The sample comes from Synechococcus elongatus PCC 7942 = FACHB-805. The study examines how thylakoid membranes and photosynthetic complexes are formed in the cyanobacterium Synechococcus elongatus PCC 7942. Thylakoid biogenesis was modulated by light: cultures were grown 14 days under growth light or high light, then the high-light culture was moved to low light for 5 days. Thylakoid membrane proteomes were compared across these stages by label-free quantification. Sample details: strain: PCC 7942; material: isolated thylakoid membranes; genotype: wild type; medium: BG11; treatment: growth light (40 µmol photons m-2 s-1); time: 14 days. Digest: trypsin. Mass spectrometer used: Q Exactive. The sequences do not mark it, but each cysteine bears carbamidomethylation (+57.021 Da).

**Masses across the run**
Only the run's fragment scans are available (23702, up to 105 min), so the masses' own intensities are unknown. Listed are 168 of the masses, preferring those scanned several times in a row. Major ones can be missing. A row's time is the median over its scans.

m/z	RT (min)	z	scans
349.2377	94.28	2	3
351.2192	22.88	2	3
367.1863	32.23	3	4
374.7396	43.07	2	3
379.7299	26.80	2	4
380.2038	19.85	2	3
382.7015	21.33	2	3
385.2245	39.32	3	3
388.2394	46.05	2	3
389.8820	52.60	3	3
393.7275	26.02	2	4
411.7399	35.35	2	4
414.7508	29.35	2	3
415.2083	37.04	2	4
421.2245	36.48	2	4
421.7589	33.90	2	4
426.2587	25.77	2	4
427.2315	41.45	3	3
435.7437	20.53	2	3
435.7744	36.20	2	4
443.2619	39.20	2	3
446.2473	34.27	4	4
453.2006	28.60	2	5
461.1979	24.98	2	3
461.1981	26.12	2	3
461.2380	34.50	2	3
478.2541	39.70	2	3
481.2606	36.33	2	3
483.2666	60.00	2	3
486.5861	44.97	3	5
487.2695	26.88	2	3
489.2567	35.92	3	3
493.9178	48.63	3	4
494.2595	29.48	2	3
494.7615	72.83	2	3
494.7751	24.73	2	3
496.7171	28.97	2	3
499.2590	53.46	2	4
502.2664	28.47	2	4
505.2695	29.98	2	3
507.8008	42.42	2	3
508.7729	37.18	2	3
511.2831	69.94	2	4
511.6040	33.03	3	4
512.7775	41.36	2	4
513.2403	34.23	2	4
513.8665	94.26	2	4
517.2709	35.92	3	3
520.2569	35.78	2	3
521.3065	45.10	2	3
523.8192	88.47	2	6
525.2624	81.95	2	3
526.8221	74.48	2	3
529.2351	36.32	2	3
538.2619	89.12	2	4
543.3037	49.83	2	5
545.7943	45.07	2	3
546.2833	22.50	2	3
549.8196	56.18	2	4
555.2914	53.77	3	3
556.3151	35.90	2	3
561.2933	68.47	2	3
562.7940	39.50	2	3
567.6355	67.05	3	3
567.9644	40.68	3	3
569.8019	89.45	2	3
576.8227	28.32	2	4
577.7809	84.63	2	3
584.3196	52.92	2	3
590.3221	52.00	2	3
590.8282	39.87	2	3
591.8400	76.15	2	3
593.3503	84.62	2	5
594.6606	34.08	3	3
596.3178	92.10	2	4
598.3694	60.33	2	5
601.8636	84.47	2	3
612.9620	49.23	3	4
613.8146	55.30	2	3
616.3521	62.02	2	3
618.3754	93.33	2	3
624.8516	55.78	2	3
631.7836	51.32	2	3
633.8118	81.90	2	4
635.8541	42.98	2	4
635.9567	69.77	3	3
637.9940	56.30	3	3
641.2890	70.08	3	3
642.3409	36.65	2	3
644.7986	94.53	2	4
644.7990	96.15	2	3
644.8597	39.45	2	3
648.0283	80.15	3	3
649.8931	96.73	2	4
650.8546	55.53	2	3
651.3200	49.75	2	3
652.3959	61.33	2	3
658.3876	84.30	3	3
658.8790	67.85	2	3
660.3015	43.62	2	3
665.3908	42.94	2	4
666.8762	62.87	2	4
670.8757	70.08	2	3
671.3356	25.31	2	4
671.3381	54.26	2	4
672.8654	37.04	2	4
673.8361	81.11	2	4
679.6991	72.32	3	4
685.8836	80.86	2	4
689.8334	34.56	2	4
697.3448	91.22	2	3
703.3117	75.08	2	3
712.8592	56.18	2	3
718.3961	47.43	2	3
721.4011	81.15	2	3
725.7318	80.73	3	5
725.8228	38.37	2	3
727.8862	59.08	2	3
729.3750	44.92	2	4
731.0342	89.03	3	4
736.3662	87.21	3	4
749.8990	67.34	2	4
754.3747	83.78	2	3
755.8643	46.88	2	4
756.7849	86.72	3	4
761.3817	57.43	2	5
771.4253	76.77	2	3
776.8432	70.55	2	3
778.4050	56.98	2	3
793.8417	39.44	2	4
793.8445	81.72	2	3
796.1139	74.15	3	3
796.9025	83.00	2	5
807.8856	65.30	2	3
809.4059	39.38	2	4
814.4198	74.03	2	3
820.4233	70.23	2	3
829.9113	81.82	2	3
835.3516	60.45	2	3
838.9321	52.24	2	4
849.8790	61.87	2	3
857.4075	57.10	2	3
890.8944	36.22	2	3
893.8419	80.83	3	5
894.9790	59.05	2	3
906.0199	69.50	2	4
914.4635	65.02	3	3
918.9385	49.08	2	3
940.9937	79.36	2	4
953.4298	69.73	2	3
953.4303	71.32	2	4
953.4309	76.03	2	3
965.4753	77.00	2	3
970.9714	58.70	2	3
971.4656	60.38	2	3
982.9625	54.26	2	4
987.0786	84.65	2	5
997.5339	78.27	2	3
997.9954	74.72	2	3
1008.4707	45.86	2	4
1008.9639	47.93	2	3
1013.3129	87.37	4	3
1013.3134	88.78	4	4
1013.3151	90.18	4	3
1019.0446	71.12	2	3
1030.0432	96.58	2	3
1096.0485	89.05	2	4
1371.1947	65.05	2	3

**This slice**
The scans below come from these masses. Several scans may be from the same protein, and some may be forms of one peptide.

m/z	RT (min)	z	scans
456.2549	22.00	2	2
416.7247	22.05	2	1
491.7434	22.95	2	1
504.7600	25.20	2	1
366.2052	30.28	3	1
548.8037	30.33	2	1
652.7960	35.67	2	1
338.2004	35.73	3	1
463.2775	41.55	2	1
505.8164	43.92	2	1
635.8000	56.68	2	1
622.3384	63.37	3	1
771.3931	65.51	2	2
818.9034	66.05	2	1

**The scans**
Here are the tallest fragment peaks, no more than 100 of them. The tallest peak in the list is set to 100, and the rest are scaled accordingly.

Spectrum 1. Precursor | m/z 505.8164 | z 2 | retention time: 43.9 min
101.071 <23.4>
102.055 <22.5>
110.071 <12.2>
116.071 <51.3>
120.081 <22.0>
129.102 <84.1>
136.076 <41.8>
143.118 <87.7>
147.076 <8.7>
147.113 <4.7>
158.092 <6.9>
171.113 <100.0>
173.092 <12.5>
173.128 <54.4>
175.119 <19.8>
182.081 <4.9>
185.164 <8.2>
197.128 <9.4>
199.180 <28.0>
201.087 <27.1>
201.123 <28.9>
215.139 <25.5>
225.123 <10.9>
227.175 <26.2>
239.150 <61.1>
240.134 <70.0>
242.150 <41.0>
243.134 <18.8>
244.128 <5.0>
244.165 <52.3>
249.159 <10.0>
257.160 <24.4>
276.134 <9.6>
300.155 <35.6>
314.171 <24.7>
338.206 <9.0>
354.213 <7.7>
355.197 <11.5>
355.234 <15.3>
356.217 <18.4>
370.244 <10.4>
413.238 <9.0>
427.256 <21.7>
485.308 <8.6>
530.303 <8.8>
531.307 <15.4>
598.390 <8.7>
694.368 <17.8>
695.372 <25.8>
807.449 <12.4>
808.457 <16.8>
Annotation: 116.071 y1 +P | 244.165 y2 +K | 485.308 y4 +IQ | 598.390 y5 +L | 171.113 b2 +VA | 300.155 b3 +E | 413.238 b4 +L | 354.213 y3-H2O | 355.197 y3-NH3 | 143.118 a2 | 314.171 internal AEL | 338.206 internal ELL-H2O | 355.234 internal LIQ | 356.217 internal ELL | 370.244 internal IQK | 427.256 internal AELL | 101.071 immonium Q | 102.055 immonium E
Assignment: VAELLIQKP 0.85
From: Carboxysome assembly protein CcmM (ccmM, Q03513)

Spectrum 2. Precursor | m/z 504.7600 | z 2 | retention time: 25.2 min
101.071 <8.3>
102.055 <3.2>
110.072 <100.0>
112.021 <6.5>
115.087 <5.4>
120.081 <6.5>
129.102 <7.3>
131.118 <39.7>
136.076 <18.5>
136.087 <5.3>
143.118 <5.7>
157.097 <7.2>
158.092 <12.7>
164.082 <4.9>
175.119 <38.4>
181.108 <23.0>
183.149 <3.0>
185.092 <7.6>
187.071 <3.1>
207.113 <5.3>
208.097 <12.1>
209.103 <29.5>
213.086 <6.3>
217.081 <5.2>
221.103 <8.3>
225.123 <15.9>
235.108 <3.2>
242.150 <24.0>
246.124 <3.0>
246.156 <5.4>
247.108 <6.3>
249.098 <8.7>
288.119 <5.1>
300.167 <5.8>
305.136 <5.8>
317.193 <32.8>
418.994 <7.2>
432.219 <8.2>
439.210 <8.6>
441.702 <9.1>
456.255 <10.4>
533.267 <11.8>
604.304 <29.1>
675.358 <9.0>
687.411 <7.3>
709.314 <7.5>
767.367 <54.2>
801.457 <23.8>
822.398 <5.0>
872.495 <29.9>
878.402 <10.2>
Annotation: 175.119 y1 +R | 246.156 y2 +A | 317.193 y3 +A | 432.219 y4 +D | 533.267 y5 +T | 604.304 y6 +A | 767.367 y7 +Y | 242.150 b2 +IQ | 158.092 y1-NH3 | 300.167 y3-NH3 | 878.402 y8-NH3 | 439.210 y8-H2O++ | 225.123 b2-NH3 | 288.119 internal ATD | 101.071 immonium Q | 136.076 immonium Y
Assignment: IQYATDAAR 0.99
From: Perosamine synthetase (Synpcc7942_0056, Q31S81)

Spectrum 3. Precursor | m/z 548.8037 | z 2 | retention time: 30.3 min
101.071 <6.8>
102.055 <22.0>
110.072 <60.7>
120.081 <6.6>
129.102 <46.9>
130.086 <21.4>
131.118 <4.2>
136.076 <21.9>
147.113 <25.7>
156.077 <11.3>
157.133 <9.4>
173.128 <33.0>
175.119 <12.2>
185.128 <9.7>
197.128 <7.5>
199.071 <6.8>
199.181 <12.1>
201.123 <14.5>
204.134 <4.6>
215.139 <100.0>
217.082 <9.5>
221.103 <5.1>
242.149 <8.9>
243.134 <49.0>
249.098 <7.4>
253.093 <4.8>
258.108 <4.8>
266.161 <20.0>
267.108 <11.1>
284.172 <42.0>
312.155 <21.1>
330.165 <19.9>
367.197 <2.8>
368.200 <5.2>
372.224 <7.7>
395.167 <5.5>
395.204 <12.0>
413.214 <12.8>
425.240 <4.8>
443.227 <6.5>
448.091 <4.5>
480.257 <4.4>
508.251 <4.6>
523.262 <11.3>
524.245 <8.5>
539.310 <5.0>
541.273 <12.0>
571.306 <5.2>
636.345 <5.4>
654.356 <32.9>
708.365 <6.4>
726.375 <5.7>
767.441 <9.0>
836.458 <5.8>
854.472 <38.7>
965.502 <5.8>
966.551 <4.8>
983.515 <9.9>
Annotation: 147.113 y1 +K | 284.172 y2 +H | 413.214 y3 +E | 541.273 y4 +Q | 654.356 y5 +L | 767.441 y6 +I | 854.472 y7 +S | 983.515 y8 +E | 243.134 b2 +LE | 330.165 b3 +S | 129.102 y1-H2O | 130.086 y1-NH3 | 266.161 y2-H2O | 395.204 y3-H2O | 523.262 y4-H2O | 524.245 y4-NH3 | 636.345 y5-H2O | 836.458 y7-H2O | 965.502 y8-H2O | 312.155 b3-H2O | 425.240 b4-H2O | 215.139 a2 | 173.128 internal SI-CO | 199.071 internal ES-H2O | 201.123 internal SI | 217.082 internal ES | 242.149 internal LQ | 249.098 internal EH-H2O | 258.108 internal QE | 267.108 internal EH | 395.167 internal QEH | 508.251 internal LQEH | 101.071 immonium Q | 102.055 immonium E | 110.072 immonium H
Assignment: LESILQEHK 0.99
From: Carboxysome assembly protein CcmM (ccmM, Q03513)

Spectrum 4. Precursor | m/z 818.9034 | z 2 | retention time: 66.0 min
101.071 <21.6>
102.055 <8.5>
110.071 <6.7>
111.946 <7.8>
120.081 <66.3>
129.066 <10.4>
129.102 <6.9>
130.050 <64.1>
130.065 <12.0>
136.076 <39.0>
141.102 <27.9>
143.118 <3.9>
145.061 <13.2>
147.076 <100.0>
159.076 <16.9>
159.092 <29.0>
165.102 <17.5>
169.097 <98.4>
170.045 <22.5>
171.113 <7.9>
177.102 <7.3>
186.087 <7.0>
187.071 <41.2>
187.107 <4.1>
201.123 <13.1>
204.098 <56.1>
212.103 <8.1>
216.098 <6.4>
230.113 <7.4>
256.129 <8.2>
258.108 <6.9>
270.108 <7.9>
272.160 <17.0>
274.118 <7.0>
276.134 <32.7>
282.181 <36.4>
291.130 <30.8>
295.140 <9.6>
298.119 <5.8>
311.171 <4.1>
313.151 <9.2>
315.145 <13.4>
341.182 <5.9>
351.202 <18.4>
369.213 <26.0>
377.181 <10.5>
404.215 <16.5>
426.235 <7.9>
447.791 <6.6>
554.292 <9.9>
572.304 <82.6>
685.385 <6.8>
Annotation: 147.076 y1 +Q | 204.098 y2 +G | 291.130 y3 +S | 404.215 y4 +L | 572.304 y6 +PA | 685.385 y7 +L | 276.134 b2 +FQ | 377.181 b3 +T | 129.066 y1-H2O | 130.050 y1-NH3 | 186.087 y2-H2O | 187.071 y2-NH3 | 554.292 y6-H2O | 141.102 internal PA-CO | 145.061 internal SG | 169.097 internal PA | 201.123 internal SL | 212.103 internal QT-H2O | 216.098 internal QS | 230.113 internal QT | 272.160 internal ALS | 274.118 internal SW | 282.181 internal LPA | 315.145 internal WQ | 369.213 internal SLPA | 426.235 internal QSLP | 101.071 immonium Q | 120.081 immonium F | 159.092 immonium W
Assignment: FQTSSWQSLPALSGQ 0.99
From: Carboxysome assembly protein CcmM (ccmM, Q03513)

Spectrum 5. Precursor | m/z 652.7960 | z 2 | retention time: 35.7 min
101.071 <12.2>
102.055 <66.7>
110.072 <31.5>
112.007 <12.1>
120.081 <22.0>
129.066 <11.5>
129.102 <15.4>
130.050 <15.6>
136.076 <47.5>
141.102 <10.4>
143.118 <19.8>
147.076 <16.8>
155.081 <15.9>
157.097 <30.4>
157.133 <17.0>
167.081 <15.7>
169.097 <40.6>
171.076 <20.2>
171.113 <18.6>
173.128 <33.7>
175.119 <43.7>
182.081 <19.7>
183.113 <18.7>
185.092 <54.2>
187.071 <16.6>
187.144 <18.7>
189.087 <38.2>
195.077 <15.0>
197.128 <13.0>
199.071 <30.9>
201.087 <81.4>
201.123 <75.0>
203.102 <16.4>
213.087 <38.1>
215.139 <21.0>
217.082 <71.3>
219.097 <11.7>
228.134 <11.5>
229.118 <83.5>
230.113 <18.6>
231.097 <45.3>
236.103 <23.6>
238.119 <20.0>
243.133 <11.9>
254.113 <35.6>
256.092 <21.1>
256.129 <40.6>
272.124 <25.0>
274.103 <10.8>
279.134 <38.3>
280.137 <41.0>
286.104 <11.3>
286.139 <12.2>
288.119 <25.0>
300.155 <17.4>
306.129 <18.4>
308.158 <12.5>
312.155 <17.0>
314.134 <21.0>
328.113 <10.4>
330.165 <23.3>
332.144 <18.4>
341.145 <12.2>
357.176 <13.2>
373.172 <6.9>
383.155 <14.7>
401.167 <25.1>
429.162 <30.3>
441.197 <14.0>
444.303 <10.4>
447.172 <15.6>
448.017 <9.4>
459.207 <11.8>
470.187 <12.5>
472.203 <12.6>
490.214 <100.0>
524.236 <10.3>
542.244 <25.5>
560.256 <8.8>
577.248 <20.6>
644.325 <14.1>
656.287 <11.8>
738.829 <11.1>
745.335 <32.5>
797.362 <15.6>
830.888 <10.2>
Annotation: 219.097 y2 +EA | 306.129 y3 +S | 490.214 y5 +PS | 577.248 y6 +S | 745.335 y8 +PA | 229.118 b2 +LD | 330.165 b3 +T | 459.207 b4 +E | 560.256 b5 +T | 201.087 y2-H2O | 288.119 y3-H2O | 472.203 y5-H2O | 312.155 b3-H2O | 441.197 b4-H2O | 542.244 b5-H2O | 797.362 b8-H2O | 201.123 a2 | 238.119 internal PAS-H2O | 254.113 internal SPS-H2O | 256.129 internal PAS | 272.124 internal SPS | 314.134 internal TET-H2O | 332.144 internal TET | 357.176 internal TPAS | 401.167 internal PSSE | 447.172 internal DTET | 102.055 immonium E
Assignment: LDTETPASPSSEA 0.95
From: Peptide methionine sulfoxide reductase MsrB (msrB, Q31L49)

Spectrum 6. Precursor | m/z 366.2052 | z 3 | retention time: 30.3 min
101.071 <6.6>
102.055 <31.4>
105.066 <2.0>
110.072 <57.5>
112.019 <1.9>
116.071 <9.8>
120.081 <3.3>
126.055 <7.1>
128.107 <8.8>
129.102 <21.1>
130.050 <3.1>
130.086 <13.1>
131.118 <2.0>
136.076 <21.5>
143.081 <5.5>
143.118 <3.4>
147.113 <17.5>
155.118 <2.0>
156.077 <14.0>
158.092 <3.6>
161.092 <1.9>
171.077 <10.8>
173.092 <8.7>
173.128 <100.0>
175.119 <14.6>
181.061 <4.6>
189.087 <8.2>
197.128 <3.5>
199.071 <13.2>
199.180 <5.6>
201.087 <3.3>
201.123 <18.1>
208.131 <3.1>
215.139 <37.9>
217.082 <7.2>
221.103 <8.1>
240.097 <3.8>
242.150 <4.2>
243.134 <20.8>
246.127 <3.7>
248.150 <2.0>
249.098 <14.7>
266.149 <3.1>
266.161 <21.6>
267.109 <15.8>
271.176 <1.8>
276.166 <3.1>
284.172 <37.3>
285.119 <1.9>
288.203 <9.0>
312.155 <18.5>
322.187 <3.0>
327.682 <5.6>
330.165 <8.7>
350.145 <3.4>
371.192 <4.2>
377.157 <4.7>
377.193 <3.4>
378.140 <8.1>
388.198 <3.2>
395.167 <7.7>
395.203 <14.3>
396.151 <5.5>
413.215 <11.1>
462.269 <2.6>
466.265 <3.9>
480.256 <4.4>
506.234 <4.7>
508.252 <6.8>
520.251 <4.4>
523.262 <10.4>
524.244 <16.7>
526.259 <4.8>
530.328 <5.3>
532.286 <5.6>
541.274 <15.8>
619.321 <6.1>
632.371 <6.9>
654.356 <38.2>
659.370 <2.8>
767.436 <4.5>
Same neutral mass as scan 3, in a different charge state and at about the same time. Shared peaks include that scan's b2, b3, y1, y2, y3, y4, y5 and y6.
Annotation: 147.113 y1 +K | 284.172 y2 +H | 413.215 y3 +E | 541.274 y4 +Q | 654.356 y5 +L | 327.682 y5++ | 767.436 y6 +I | 243.134 b2 +LE | 330.165 b3 +S | 129.102 y1-H2O | 130.086 y1-NH3 | 266.161 y2-H2O | 395.203 y3-H2O | 523.262 y4-H2O | 524.244 y4-NH3 | 312.155 b3-H2O | 215.139 a2 | 371.192 internal LQE | 377.157 internal QEH-H2O | 395.167 internal QEH | 508.252 internal LQEH | 101.071 immonium Q | 102.055 immonium E | 110.072 immonium H
Assignment: LESILQEHK 0.99
From: Carboxysome assembly protein CcmM (ccmM, Q03513)

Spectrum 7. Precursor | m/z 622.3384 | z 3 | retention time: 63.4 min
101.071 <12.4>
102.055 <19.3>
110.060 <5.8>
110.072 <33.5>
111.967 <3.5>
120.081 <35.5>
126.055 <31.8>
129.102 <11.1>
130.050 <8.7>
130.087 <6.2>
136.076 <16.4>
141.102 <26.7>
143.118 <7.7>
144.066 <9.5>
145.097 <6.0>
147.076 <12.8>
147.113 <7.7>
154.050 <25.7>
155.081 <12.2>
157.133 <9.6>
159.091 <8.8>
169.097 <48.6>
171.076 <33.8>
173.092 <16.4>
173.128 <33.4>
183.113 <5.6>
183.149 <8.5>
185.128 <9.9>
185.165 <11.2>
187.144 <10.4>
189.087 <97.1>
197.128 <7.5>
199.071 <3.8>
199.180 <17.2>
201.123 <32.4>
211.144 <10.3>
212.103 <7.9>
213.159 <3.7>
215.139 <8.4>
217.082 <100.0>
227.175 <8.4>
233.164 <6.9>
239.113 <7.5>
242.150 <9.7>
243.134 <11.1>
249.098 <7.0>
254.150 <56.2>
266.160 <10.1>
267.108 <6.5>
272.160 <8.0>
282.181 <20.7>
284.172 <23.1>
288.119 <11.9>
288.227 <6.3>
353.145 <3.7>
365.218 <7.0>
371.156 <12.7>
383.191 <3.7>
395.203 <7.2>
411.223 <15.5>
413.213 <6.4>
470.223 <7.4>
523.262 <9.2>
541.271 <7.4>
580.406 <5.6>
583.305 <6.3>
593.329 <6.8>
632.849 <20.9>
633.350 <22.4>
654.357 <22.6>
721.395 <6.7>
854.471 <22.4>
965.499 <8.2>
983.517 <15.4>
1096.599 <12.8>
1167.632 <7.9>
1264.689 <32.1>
Against scan 6, the neutral mass is about 768.40 Da heavier. Recurring here: scan 6's y1, y2, y3, y4 and y5.
Annotation: 147.113 y1 +K | 284.172 y2 +H | 413.213 y3 +E | 541.271 y4 +Q | 654.357 y5 +L | 854.471 y7 +SI | 983.517 y8 +E | 1096.599 y9 +L | 1167.632 y10 +A | 1264.689 y11 +P | 632.849 y11++ | 593.329 y16+++ | 217.082 b2 +SE | 288.119 b3 +A | 129.102 y1-H2O | 130.087 y1-NH3 | 266.160 y2-H2O | 395.203 y3-H2O | 523.262 y4-H2O | 965.499 y8-H2O | 199.071 b2-H2O | 371.156 b4-H2O | 470.223 b5-H2O | 583.305 b6-H2O | 189.087 a2 | 254.150 internal ATV-H2O | 272.160 internal ATV | 282.181 internal LPA | 411.223 internal PALE | 101.071 immonium Q | 102.055 immonium E | 110.072 immonium H | 633.350 y11++ isotope
Assignment: SEATVLPALESILQEHK 0.99
From: Carboxysome assembly protein CcmM (ccmM, Q03513)

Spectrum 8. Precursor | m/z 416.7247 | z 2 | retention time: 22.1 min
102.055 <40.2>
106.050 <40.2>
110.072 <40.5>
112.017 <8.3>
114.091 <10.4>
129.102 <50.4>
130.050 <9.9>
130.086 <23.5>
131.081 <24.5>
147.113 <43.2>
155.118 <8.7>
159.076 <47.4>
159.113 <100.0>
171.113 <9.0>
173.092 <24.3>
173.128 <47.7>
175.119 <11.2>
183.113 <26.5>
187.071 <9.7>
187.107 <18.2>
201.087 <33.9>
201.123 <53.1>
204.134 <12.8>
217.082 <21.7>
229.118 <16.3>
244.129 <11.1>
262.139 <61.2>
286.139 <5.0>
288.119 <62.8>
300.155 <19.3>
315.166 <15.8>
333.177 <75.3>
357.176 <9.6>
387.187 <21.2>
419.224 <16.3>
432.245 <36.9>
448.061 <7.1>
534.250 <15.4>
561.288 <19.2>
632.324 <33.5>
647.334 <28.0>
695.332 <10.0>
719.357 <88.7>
Annotation: 147.113 y1 +K | 262.139 y2 +D | 333.177 y3 +A | 432.245 y4 +V | 561.288 y5 +E | 632.324 y6 +A | 719.357 y7 +S | 201.123 b2 +IS | 129.102 y1-H2O | 130.086 y1-NH3 | 244.129 y2-H2O | 315.166 y3-H2O | 183.113 b2-H2O | 173.128 a2 | 131.081 internal SA-CO | 159.076 internal SA | 171.113 internal VA | 173.092 internal AE-CO | 187.071 internal AD | 201.087 internal AE | 229.118 internal EV | 286.139 internal VAD | 288.119 internal SAE | 300.155 internal AEV | 387.187 internal SAEV | 102.055 immonium E
Assignment: ISAEVADK 0.99
From: Carboxysome assembly protein CcmM (ccmM, Q03513)

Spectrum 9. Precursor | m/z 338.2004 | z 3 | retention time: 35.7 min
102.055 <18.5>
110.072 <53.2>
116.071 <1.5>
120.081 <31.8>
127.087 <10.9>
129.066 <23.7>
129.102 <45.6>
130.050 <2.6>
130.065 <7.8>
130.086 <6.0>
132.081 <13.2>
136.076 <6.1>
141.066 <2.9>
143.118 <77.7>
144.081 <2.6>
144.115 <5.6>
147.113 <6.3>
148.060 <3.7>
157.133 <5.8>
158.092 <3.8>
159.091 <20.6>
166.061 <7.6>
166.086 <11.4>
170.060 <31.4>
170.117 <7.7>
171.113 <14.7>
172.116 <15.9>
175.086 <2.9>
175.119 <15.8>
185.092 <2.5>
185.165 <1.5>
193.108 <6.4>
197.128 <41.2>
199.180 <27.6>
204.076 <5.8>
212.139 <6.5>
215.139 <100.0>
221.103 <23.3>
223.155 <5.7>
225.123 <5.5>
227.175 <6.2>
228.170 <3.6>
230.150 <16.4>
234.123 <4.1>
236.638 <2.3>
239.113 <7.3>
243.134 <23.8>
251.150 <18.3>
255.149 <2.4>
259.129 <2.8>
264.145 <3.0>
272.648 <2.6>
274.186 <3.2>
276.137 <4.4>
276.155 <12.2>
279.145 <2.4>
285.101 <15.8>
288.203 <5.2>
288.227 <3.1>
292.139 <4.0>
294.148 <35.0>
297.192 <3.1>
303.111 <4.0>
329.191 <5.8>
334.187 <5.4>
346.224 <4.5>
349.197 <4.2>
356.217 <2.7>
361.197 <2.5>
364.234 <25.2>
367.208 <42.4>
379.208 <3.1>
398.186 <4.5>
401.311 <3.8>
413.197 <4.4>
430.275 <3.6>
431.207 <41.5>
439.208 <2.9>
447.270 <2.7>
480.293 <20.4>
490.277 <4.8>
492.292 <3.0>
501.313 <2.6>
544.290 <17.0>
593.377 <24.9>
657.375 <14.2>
Annotation: 147.113 y1 +K | 294.148 y2 +M[Oxidation] | 431.207 y3 +H | 544.290 y4 +I | 272.648 y4++ | 657.375 y5 +L | 329.191 y5++ | 243.134 b2 +IE | 356.217 b3 +I | 129.102 y1-H2O | 130.086 y1-NH3 | 230.150 y2-CH4SO | 276.137 y2-H2O | 367.208 y3-CH4SO | 413.197 y3-H2O | 480.293 y4-CH4SO | 593.377 y5-CH4SO | 297.192 y5-CH4SO++ | 225.123 b2-H2O | 215.139 a2 | 364.234 internal LIH | 398.186 internal IHM[Oxidation] | 102.055 immonium E | 110.072 immonium H
Assignment: IEILIHM[Oxidation]K 0.99
From: Perosamine synthetase (Synpcc7942_0056, Q31S81)

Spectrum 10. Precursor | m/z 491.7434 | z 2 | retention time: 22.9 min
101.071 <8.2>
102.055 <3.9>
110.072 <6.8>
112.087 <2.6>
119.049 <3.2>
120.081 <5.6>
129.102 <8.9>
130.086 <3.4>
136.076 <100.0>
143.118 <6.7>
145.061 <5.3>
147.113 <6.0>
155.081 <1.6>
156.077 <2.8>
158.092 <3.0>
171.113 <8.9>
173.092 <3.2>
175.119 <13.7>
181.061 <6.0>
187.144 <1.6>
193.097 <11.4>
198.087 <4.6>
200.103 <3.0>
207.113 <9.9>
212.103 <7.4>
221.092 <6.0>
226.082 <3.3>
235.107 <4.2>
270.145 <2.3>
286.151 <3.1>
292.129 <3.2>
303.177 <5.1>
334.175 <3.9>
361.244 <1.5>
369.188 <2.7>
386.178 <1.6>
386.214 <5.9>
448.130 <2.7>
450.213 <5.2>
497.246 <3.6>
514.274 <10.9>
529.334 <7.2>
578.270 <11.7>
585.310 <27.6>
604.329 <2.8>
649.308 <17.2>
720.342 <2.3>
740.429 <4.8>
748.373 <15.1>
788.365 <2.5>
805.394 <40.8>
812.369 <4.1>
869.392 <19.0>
Annotation: 175.119 y1 +R | 303.177 y2 +Q | 450.213 y3 +M[Oxidation] | 578.270 y4 +Q | 649.308 y5 +A | 812.369 y6 +Y | 869.392 y7 +G | 171.113 b2 +IG | 334.175 b3 +Y | 158.092 y1-NH3 | 286.151 y2-NH3 | 386.214 y3-CH4SO | 514.274 y4-CH4SO | 585.310 y5-CH4SO | 748.373 y6-CH4SO | 805.394 y7-CH4SO | 143.118 a2 | 193.097 internal GY-CO | 200.103 internal AQ | 207.113 internal YA-CO | 221.092 internal GY | 235.107 internal YA | 292.129 internal GYA | 101.071 immonium Q | 112.087 immonium R-NH3 | 136.076 immonium Y
Assignment: IGYAQM[Oxidation]QR 0.99
From: Perosamine synthetase (Synpcc7942_0056, Q31S81)

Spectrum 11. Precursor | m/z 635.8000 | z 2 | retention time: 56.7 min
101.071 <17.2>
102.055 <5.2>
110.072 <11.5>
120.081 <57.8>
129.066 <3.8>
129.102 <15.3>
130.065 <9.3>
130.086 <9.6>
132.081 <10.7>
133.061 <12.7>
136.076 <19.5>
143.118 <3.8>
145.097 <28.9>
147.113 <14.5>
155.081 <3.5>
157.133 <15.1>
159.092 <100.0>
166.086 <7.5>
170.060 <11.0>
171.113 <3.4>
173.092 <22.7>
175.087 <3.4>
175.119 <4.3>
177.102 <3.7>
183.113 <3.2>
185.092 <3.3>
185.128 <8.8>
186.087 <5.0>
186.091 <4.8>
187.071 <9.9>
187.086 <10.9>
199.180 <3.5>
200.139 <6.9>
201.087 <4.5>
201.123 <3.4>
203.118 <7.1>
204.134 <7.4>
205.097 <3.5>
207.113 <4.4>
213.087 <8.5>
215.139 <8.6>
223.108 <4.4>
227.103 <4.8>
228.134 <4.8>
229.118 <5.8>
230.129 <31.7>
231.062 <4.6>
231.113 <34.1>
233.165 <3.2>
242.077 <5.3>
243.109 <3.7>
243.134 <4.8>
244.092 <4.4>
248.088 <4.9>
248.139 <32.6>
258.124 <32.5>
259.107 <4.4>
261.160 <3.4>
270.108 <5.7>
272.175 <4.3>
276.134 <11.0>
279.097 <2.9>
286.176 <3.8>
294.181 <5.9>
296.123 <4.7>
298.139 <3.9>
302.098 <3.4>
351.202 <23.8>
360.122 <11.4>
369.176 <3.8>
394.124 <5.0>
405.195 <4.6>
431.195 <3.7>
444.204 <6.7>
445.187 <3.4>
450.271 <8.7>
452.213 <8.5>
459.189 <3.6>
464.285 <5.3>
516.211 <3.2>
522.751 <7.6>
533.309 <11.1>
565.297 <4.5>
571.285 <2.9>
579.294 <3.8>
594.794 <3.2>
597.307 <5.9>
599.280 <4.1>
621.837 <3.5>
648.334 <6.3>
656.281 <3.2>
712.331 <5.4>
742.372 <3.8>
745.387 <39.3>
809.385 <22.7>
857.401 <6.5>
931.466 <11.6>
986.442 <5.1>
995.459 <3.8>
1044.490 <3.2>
Annotation: 147.113 y1 +K | 294.181 y2 +F | 351.202 y3 +G | 450.271 y4 +V | 597.307 y5 +M[Oxidation] | 712.331 y6 +D | 809.385 y7 +P | 405.195 y7++ | 995.459 y8 +W | 276.134 b2 +QF | 129.102 y1-H2O | 130.086 y1-NH3 | 533.309 y5-CH4SO | 648.334 y6-CH4SO | 745.387 y7-CH4SO | 931.466 y8-CH4SO | 258.124 b2-H2O | 259.107 b2-NH3 | 444.204 b3-H2O | 445.187 b3-NH3 | 656.281 b5-H2O | 101.071 a1 | 248.139 a2 | 360.122 internal PDM[Oxidation] | 459.189 internal PDM[Oxidation]V | 516.211 internal PDM[Oxidation]VG | 120.081 immonium F | 159.092 immonium W
Assignment: QFWPDM[Oxidation]VGFK 0.99
From: Perosamine synthetase (Synpcc7942_0056, Q31S81)

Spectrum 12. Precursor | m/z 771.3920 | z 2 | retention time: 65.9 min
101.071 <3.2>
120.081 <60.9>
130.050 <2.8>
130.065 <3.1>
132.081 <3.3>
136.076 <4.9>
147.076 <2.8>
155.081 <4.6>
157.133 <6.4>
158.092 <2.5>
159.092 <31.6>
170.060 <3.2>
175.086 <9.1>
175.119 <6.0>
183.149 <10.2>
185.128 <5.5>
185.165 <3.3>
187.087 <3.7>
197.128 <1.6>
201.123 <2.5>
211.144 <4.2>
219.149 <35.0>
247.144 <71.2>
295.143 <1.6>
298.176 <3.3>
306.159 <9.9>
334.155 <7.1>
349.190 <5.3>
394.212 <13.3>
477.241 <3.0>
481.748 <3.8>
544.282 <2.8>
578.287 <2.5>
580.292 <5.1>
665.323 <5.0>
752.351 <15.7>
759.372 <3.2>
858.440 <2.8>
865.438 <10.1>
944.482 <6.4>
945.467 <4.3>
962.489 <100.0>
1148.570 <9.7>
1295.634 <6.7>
Annotation: 175.119 y1 +R | 477.241 y5 | 578.287 y6 +T | 665.323 y7 +S | 752.351 y8 +S | 865.438 y9 +L | 962.489 y10 +P | 481.748 y10++ | 1148.570 y11 +W | 1295.634 y12 +F | 247.144 b2 +VF | 394.212 b3 +F | 580.292 b4 +W | 158.092 y1-NH3 | 944.482 y10-H2O | 945.467 y10-NH3 | 219.149 a2 | 183.149 internal PL-CO | 201.123 internal LS | 211.144 internal PL | 295.143 internal FF | 298.176 internal PLS | 306.159 internal FW-CO | 334.155 internal FW | 120.081 immonium F | 159.092 immonium W
Assignment: VFFWPLSSTSTGGR 0.99
From: Perosamine synthetase (Synpcc7942_0056, Q31S81)

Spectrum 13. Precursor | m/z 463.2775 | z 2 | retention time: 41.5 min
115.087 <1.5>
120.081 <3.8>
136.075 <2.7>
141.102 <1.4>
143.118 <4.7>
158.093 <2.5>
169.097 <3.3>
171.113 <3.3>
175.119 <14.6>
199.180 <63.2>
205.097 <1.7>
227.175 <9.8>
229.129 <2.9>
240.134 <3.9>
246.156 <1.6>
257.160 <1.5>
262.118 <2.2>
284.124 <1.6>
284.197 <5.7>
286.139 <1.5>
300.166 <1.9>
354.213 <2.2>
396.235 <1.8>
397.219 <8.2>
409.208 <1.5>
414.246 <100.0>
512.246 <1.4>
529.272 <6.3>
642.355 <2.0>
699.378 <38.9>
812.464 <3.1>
Annotation: 175.119 y1 +R | 246.156 y2 +A | 414.246 y4 +PA | 529.272 y5 +D | 642.355 y6 +I | 699.378 y7 +G | 812.464 y8 +I | 227.175 b2 +LI | 284.197 b3 +G | 158.093 y1-NH3 | 229.129 y2-NH3 | 300.166 y3-NH3 | 396.235 y4-H2O | 397.219 y4-NH3 | 512.246 y5-NH3 | 199.180 a2 | 141.102 internal PA-CO | 143.118 internal IG-CO | 169.097 internal PA | 171.113 internal IG | 240.134 internal PAA | 284.124 internal DPA | 286.139 internal GID
Assignment: LIGIDPAAR 0.99
From: Carboxysome assembly protein CcmM (ccmM, Q03513)

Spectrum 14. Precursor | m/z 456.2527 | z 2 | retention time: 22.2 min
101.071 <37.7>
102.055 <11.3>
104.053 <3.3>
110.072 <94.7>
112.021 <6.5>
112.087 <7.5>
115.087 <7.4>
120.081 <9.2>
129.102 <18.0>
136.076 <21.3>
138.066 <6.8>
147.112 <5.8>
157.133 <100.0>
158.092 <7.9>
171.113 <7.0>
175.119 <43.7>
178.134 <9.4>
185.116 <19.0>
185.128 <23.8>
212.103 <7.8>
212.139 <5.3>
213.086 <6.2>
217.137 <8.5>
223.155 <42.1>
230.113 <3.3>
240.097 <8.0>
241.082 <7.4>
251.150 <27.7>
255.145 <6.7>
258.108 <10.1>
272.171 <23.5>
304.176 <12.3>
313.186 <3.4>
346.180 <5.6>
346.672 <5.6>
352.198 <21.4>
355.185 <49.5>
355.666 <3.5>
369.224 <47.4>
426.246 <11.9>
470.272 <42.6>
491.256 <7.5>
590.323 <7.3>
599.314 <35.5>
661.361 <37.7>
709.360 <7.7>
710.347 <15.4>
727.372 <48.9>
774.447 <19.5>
Annotation: 175.119 y1 +R | 272.171 y2 +P | 369.224 y3 +P | 470.272 y4 +T | 599.314 y5 +E | 727.372 y6 +Q | 185.128 b2 +AI | 313.186 b3 +Q | 158.092 y1-NH3 | 255.145 y2-NH3 | 352.198 y3-NH3 | 709.360 y6-H2O | 710.347 y6-NH3 | 355.185 y6-H2O++ | 157.133 a2 | 230.113 internal QE-CO | 240.097 internal QE-H2O | 258.108 internal QE | 101.071 immonium Q | 102.055 immonium E | 112.087 immonium R-NH3
Assignment: AIQETPPR 0.99
From: VCBS repeat-containing protein (Synpcc7942_0769, Q31Q68)

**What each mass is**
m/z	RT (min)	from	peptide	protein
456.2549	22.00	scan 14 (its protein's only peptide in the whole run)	AIQETPPR	VCBS repeat-containing protein (Q31Q68) (rests on one peptide)
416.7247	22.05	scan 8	ISAEVADK	ccmM
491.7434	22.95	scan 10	IGYAQM[Oxidation]QR	Perosamine synthetase (Q31S81)
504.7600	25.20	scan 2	IQYATDAAR	Perosamine synthetase (Q31S81)
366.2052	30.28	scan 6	LESILQEHK	ccmM
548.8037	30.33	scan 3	LESILQEHK	ccmM
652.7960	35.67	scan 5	LDTETPASPSSEA	msrB
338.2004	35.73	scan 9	IEILIHM[Oxidation]K	Perosamine synthetase (Q31S81)
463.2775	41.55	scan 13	LIGIDPAAR	ccmM
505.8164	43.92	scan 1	VAELLIQKP	ccmM
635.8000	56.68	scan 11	QFWPDM[Oxidation]VGFK	Perosamine synthetase (Q31S81)
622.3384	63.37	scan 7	SEATVLPALESILQEHK	ccmM
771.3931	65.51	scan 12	VFFWPLSSTSTGGR	Perosamine synthetase (Q31S81)
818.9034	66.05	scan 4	FQTSSWQSLPALSGQ	ccmM

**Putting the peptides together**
- Scans 1, 3, 4, 6, 7, 8 and 13: 6 peptides of Carboxysome assembly protein CcmM (ccmM, Q03513). These scans cover residues 473-480, 483-514, 520-528 and 531-539 of its 539 residues.
- Scans 2, 9, 10, 11 and 12: 5 peptides of Perosamine synthetase (Synpcc7942_0056, Q31S81). These scans cover residues 21-29, 224-233, 243-258 and 318-331 of its 375 residues.